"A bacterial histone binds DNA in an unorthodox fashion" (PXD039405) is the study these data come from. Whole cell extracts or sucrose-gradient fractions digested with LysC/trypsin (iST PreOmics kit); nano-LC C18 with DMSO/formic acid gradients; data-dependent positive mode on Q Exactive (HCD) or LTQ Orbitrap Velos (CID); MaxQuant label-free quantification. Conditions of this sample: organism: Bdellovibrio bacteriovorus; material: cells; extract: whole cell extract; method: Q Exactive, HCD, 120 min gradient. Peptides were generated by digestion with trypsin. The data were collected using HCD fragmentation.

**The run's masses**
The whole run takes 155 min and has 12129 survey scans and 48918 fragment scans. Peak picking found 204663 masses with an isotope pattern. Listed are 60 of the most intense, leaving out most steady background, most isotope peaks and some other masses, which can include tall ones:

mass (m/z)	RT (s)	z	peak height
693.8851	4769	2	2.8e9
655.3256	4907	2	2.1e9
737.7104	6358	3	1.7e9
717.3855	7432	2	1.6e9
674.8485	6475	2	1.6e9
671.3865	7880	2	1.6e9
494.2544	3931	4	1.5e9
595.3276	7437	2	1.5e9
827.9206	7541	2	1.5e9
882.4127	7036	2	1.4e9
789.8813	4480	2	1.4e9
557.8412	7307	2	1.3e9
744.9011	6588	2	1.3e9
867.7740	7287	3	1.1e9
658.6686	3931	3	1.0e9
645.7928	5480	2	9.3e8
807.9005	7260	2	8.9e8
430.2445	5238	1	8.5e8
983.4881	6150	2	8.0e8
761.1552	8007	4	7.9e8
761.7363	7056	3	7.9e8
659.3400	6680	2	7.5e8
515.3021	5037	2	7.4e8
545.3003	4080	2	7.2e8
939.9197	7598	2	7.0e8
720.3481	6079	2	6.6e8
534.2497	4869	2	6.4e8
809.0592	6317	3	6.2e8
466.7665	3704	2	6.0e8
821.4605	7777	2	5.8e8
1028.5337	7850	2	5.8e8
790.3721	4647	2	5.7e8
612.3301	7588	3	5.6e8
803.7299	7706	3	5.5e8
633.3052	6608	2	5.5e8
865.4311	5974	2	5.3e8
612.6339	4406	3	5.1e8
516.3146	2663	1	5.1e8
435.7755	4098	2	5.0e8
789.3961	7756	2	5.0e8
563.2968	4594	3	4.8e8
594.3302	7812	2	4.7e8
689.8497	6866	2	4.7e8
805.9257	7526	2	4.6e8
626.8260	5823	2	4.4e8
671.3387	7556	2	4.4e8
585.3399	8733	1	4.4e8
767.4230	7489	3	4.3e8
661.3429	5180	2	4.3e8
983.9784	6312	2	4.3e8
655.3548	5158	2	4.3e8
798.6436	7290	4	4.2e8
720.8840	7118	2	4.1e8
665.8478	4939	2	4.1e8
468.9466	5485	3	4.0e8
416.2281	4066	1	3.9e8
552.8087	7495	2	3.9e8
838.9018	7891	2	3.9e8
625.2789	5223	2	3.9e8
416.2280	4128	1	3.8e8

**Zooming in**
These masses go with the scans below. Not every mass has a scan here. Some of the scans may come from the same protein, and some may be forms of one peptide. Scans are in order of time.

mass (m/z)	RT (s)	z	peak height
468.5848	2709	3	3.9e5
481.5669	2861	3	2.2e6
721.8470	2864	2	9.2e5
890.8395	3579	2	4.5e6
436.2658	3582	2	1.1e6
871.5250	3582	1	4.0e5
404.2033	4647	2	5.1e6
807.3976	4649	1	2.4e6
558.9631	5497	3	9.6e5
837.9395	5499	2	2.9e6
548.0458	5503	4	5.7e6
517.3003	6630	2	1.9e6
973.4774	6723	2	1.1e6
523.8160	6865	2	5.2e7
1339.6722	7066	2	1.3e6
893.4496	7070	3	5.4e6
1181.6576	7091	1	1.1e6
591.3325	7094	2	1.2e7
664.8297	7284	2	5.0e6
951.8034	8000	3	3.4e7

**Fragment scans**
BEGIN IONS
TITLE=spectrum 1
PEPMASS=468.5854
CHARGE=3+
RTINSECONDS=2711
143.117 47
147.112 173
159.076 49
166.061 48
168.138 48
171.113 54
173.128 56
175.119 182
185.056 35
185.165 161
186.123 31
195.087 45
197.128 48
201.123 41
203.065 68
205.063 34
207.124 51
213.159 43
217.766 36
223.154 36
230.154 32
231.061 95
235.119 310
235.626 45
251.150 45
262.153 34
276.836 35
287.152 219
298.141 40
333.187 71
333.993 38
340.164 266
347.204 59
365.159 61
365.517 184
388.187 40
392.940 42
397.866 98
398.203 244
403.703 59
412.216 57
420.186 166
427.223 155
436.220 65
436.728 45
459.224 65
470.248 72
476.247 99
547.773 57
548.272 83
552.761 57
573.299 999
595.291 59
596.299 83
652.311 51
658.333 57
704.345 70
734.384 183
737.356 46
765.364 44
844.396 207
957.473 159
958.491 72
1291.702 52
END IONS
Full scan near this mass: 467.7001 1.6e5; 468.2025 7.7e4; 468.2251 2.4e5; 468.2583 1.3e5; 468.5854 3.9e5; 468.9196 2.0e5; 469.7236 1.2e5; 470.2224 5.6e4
Leading candidate: VLPHLGESTHGRT 0.99
Ions assigned:
y3 333.19
y4 470.25
y4^2 235.63
y6 658.33
y8 844.40
y9 957.47
y10^2 547.77
y10^3 365.52
y11^2 596.30
y11^3 397.87
b2 213.16
a2 185.17
Probably mixed in: DDMPEATR, 2+, precursor 467.70. Ions: y1 175.12, b2 231.06, y3 347.20, y4 476.25, y5 573.30, y6 704.35

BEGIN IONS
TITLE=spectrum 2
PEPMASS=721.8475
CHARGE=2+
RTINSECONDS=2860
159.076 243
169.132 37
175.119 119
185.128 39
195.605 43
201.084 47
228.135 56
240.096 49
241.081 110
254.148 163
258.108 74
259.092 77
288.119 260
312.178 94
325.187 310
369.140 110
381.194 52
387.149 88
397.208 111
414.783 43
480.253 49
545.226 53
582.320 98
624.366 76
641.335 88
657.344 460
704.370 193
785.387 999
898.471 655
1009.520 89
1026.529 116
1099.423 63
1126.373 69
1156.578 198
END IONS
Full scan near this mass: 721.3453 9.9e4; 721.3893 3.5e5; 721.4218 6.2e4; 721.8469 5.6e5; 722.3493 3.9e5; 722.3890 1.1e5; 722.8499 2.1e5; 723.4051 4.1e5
Leading candidate: SAEEQLGSETVHR 0.99
Ions assigned:
y1 175.12
y2 312.18
y5 641.34
y7 785.39
y8 898.47
y9 1026.53
b2 159.08
b3 288.12
b5 545.23
int(EQ-H2O) 240.10
int(EE-H2O) 241.08
int(EQ) 258.11
int(EE) 259.09
int(EEQ-H2O) 369.14
int(EEQ) 387.15

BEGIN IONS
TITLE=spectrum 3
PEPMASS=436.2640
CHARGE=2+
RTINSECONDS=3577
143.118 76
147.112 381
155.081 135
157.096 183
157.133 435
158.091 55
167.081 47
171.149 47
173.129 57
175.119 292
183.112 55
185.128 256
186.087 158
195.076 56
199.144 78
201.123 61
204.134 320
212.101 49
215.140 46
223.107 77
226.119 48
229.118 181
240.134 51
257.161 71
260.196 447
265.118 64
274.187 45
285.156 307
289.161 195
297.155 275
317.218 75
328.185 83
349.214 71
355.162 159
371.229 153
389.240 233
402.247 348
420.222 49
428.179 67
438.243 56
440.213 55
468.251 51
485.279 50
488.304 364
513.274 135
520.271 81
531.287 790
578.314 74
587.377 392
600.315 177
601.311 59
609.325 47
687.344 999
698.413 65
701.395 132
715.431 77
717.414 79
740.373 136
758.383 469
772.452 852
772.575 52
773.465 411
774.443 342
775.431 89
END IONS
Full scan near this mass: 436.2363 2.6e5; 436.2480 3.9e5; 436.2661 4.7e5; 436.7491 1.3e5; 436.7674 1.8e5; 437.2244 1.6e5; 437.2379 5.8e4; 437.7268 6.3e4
Leading candidate: VGQVVELK 0.99
Ions assigned:
y1 147.11
y2 260.20
y3 389.24
y4 488.30
y5 587.38
y6 715.43
y7 772.45
b2 157.10
b3 285.16
y3-H2O 371.23
y6-H2O^2 349.21
a3 257.16
int(VVE) 328.19

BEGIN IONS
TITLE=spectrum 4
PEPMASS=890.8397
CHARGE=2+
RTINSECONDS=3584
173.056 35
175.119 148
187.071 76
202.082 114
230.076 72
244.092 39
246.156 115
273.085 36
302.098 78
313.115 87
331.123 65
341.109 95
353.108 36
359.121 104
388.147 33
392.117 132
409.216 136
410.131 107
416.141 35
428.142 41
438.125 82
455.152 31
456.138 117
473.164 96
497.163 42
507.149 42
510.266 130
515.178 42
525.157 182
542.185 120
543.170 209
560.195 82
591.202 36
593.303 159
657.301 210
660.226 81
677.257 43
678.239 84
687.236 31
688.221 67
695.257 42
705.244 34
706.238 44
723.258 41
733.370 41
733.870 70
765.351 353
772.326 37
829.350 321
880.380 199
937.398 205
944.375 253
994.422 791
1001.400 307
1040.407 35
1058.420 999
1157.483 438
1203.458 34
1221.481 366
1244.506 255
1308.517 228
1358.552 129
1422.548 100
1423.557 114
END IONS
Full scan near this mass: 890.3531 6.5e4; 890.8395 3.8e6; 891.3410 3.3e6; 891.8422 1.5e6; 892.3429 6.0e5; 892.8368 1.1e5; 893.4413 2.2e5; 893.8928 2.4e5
Leading candidate: no peptide assigned

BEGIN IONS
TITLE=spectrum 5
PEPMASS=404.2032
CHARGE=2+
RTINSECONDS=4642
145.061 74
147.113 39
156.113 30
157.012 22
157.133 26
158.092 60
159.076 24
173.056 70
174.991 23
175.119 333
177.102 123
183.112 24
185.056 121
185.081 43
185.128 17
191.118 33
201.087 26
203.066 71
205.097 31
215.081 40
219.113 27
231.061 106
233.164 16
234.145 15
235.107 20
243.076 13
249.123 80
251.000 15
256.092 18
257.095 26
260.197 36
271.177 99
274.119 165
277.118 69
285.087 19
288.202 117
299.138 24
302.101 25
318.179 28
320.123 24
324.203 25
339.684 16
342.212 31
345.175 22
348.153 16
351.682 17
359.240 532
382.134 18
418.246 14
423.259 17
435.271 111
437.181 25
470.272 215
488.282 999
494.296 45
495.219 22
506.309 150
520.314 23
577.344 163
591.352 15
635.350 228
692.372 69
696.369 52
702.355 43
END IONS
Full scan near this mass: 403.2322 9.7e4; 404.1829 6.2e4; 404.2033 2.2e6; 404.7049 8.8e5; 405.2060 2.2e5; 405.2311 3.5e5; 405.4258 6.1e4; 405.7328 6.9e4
Leading candidate: DDAAFLR 0.99
Ions assigned:
y1 175.12
y2 288.20
y3 435.27
y4 506.31
y5 577.34
y6 692.37
b2 231.06
b3 302.10
y1-NH3 158.09
y2-NH3 271.18
y3-NH3 418.25
a2 203.07

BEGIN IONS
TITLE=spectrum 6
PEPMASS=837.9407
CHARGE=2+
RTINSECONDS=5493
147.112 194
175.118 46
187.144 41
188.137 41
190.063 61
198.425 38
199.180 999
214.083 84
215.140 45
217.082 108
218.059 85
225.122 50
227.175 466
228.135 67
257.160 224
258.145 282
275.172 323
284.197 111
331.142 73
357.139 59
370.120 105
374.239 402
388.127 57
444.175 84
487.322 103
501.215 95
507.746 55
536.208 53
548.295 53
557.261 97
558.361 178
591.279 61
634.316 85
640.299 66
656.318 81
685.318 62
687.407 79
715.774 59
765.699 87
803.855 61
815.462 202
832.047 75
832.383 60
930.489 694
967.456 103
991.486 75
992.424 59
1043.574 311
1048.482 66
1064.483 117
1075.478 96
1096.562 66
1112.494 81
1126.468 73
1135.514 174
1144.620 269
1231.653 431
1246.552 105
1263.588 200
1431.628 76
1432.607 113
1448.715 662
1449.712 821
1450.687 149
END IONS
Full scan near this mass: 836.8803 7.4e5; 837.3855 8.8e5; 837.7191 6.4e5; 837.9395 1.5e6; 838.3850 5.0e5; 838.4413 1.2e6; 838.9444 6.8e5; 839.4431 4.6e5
Leading candidate: IIGC[+57.0215]STIDQEALVQK 0.99
Ions assigned:
y1 147.11
y2 275.17
y3 374.24
y4 487.32
y5 558.36
y6 687.41
y7 815.46
y8 930.49
y9 1043.57
y10 1144.62
y11 1231.65
y13 1448.72
b2 227.18
b3 284.20
y2-H2O 257.16
y2-NH3 258.15
a2 199.18
int(TI-CO) 187.14
int(GC[+57.0215]-CO) 190.06
int(TI) 215.14
int(GC[+57.0215]) 218.06
int(VQ) 228.14
int(IGC[+57.0215]) 331.14
int(DQEA) 444.18
y13 isotope 1449.71

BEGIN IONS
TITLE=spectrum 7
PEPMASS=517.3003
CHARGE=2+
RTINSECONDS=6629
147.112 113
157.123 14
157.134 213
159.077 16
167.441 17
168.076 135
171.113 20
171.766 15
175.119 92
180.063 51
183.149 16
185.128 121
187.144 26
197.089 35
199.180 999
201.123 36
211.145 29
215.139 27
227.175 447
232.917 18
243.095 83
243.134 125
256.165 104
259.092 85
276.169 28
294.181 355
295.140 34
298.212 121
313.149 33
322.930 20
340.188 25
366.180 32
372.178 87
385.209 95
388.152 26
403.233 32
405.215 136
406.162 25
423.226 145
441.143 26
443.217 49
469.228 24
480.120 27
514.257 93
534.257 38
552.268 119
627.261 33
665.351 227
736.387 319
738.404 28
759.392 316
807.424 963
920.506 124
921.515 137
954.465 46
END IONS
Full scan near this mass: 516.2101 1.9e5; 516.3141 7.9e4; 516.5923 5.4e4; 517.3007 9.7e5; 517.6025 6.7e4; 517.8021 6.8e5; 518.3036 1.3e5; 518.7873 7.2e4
Leading candidate: IIAEFDVVK 0.45
Ions assigned:
y1 147.11
y6 736.39
y7 807.42
y8 920.51
b2 227.18
b3 298.21
a2 199.18
int(IA-CO) 157.13
int(IA) 185.13
y8 isotope 921.52

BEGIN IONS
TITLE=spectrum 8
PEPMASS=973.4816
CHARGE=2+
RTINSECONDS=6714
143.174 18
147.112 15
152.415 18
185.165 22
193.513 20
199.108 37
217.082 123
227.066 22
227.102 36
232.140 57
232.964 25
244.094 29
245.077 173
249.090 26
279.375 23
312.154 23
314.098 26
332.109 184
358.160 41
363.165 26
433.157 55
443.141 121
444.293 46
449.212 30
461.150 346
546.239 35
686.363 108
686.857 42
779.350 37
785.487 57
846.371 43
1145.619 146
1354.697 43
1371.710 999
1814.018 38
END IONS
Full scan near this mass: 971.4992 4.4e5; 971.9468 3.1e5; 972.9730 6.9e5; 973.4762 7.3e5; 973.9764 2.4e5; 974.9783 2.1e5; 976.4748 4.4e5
Leading candidate: SEDEIPESGTDEVILVGR as its M+1 isotope 0.90
Ions assigned:
y2 232.14
y4 444.29
y7 785.49
y11 1145.62
y13 1371.71
y13^2 686.36
b2 217.08
b3 332.11
b4 461.15
b3-H2O 314.10
b4-H2O 443.14
a4 433.16
int(PE-CO) 199.11
int(ED-H2O) 227.07
int(PE) 227.10
int(ED) 245.08
int(DEI) 358.16

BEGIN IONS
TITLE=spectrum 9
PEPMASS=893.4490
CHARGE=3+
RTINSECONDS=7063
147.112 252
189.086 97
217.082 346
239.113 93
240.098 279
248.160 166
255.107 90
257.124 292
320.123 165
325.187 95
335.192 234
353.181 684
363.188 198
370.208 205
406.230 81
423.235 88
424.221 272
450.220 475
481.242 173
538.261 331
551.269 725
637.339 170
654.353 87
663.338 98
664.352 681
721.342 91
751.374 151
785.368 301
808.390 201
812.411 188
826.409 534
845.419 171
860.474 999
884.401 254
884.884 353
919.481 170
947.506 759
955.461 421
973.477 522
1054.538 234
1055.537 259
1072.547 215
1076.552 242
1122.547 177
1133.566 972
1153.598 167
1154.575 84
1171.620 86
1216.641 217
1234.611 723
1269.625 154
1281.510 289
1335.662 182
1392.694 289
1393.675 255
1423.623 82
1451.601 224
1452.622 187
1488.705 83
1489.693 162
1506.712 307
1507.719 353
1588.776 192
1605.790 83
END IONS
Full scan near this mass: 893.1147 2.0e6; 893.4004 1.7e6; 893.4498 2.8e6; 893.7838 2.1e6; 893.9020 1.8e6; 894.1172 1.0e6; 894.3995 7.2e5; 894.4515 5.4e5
Leading candidate: QQLAGGVDGFVVNGTTGESPVLTSSEK as its M+1 isotope 0.99
Ions assigned:
y1 147.11
y3 363.19
y4 450.22
y5 551.27
y6 664.35
y8 860.47
y9 947.51
y10 1076.55
y11 1133.57
y12 1234.61
y13 1335.66
y14 1392.69
y15 1506.71
y16 1605.79
y24^2 1154.58
b2 257.12
b3 370.21
b7 654.35
b9 826.41
b10 973.48
b11 1072.55
b12 1171.62
y15-H2O 1488.71
y15-NH3 1489.69
y16-NH3 1588.78
b2-H2O 239.11
b2-NH3 240.10
b3-NH3 353.18
b4-H2O 423.24
b4-NH3 424.22
b5-NH3 481.24
b6-NH3 538.26
b7-NH3 637.34
b8-H2O 751.37
b9-H2O 808.39
b10-H2O 955.46
b11-H2O 1054.54
b12-H2O 1153.60
int(TS) 189.09
int(ES) 217.08
int(DGF) 320.12
b11-H2O isotope 1055.54
y15 isotope 1507.72

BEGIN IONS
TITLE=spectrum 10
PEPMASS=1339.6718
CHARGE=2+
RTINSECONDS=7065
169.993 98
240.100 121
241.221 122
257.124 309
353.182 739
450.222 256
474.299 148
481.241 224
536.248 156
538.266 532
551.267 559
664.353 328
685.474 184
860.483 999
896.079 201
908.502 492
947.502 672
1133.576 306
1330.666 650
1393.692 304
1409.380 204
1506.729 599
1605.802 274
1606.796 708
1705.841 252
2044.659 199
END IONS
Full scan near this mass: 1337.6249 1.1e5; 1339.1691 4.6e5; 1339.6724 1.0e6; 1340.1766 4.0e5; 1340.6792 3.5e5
Leading candidate: QQLAGGVDGFVVNGTTGESPVLTSSEK as its M+1 isotope 0.90
Ions assigned:
y4 450.22
y5 551.27
y6 664.35
y8 860.48
y9 947.50
y11 1133.58
y15 1506.73
y16 1605.80
b2 257.12
b2-NH3 240.10
b3-NH3 353.18
b5-NH3 481.24
b6-NH3 538.27
precursor-NH3^2 1330.67
y16 isotope 1606.80

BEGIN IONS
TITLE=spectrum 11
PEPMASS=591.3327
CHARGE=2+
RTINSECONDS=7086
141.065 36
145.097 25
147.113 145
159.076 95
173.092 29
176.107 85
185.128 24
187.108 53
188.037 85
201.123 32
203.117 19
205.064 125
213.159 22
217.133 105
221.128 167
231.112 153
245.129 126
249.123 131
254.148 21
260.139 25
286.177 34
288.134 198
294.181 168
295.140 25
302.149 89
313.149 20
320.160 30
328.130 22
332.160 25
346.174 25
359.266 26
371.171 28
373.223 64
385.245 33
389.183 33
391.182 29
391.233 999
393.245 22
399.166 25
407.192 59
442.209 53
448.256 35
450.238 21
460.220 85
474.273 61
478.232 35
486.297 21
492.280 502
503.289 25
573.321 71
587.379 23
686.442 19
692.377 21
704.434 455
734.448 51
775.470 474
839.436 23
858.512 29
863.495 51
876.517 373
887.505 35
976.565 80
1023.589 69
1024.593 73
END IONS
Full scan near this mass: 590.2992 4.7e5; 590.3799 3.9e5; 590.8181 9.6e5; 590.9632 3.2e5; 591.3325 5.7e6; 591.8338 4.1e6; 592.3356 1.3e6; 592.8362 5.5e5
Leading candidate: GTFTALVTPFK 0.99
Ions assigned:
y1 147.11
y2 294.18
y3 391.23
y4 492.28
y6 704.43
y7 775.47
y8 876.52
y9 1023.59
b2 159.08
b4 407.19
b5 478.23
y3-H2O 373.22
y4-H2O 474.27
y8-H2O 858.51
y9-H2O^2 503.29
b2-H2O 141.07
b3-H2O 288.13
b4-H2O 389.18
b5-H2O 460.22
int(TA-CO) 145.10
int(TA) 173.09
int(AL) 185.13
int(VT) 201.12
int(LV) 213.16
int(PF-CO) 217.13
int(TF-CO) 221.13
int(TF-H2O) 231.11
int(PF) 245.13
int(TF) 249.12
int(TAL) 286.18
int(FTA-H2O) 302.15
int(FTA) 320.16
int(TPF) 346.17
int(TALV) 385.25
y9 isotope 1024.59

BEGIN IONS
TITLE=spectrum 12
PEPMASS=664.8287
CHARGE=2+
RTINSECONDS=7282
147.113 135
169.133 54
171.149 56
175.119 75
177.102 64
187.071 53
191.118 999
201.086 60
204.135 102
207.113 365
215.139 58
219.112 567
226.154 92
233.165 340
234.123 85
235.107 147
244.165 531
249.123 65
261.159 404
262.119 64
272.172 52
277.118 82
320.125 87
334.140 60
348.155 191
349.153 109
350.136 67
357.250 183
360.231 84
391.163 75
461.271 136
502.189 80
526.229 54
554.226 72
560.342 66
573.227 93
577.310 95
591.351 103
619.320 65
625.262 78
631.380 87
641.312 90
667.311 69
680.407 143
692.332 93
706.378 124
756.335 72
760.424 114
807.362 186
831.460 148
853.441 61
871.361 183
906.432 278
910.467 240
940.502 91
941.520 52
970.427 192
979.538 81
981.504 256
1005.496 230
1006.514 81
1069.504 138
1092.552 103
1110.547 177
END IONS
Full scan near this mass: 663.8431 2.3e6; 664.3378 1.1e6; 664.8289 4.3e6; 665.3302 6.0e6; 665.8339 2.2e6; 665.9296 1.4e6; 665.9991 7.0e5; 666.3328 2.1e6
Leading candidate: AFEAGFDAYLPK 0.99
Ions assigned:
y1 147.11
y2 244.17
y3 357.25
y5 591.35
y6 706.38
y7 853.44
y8 910.47
y9 981.50
y10 1110.55
b2 219.11
b3 348.16
y2-H2O 226.15
a2 191.12
int(GFD) 320.13
int(FDA) 334.14
int(DAY) 350.14
int(AGFD) 391.16

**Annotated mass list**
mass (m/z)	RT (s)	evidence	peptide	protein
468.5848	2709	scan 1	VLPHLGESTHGRT	chey
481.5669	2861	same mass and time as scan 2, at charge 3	SAEEQLGSETVHR	Uncharacterized protein (Q6MRA0)
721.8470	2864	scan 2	SAEEQLGSETVHR	Uncharacterized protein (Q6MRA0)
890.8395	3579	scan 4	no label	-
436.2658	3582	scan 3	VGQVVELK	Uncharacterized protein (Q6MRA0)
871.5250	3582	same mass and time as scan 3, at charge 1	VGQVVELK	Uncharacterized protein (Q6MRA0)
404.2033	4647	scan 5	DDAAFLR	chey
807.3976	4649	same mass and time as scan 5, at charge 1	DDAAFLR	chey
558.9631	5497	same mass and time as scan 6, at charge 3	IIGC[+57.0215]STIDQEALVQK	chey
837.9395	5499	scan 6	IIGC[+57.0215]STIDQEALVQK	chey
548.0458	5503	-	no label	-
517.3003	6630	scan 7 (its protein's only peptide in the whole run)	IIAEFDVVK (only a guess)	Type III secretion system LEE chaperone CesAB (A0A0H3JLI4), if the peptide is right (rests on one peptide)
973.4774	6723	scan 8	SEDEIPESGTDEVILVGR as its M+1 isotope	Uncharacterized protein (Q6MRA0)
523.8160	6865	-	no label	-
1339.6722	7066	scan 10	QQLAGGVDGFVVNGTTGESPVLTSSEK as its M+1 isotope	dapA
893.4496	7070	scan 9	QQLAGGVDGFVVNGTTGESPVLTSSEK as its M+1 isotope	dapA
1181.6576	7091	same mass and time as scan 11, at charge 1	GTFTALVTPFK	dapA
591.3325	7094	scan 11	GTFTALVTPFK	dapA
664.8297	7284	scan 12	AFEAGFDAYLPK	chey
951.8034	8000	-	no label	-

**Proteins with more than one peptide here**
- Scans 1, 5, 6 and 12: 4 peptides of Response regulator (chey, Q68VD5). These scans cover residues 9-15, 78-104 and 118-130 of its 130 residues.
- Scans 2, 3 and 8: 3 peptides of Uncharacterized protein (Bd0192, Q6MRA0). These scans cover residues 58-75, 112-119 and 170-182 of its 185 residues.
- Scans 9, 10 and 11: 2 peptides of 4-hydroxy-tetrahydrodipicolinate synthase (dapA, Q6MRM9). These scans cover residues 6-16 and 31-57 of its 293 residues.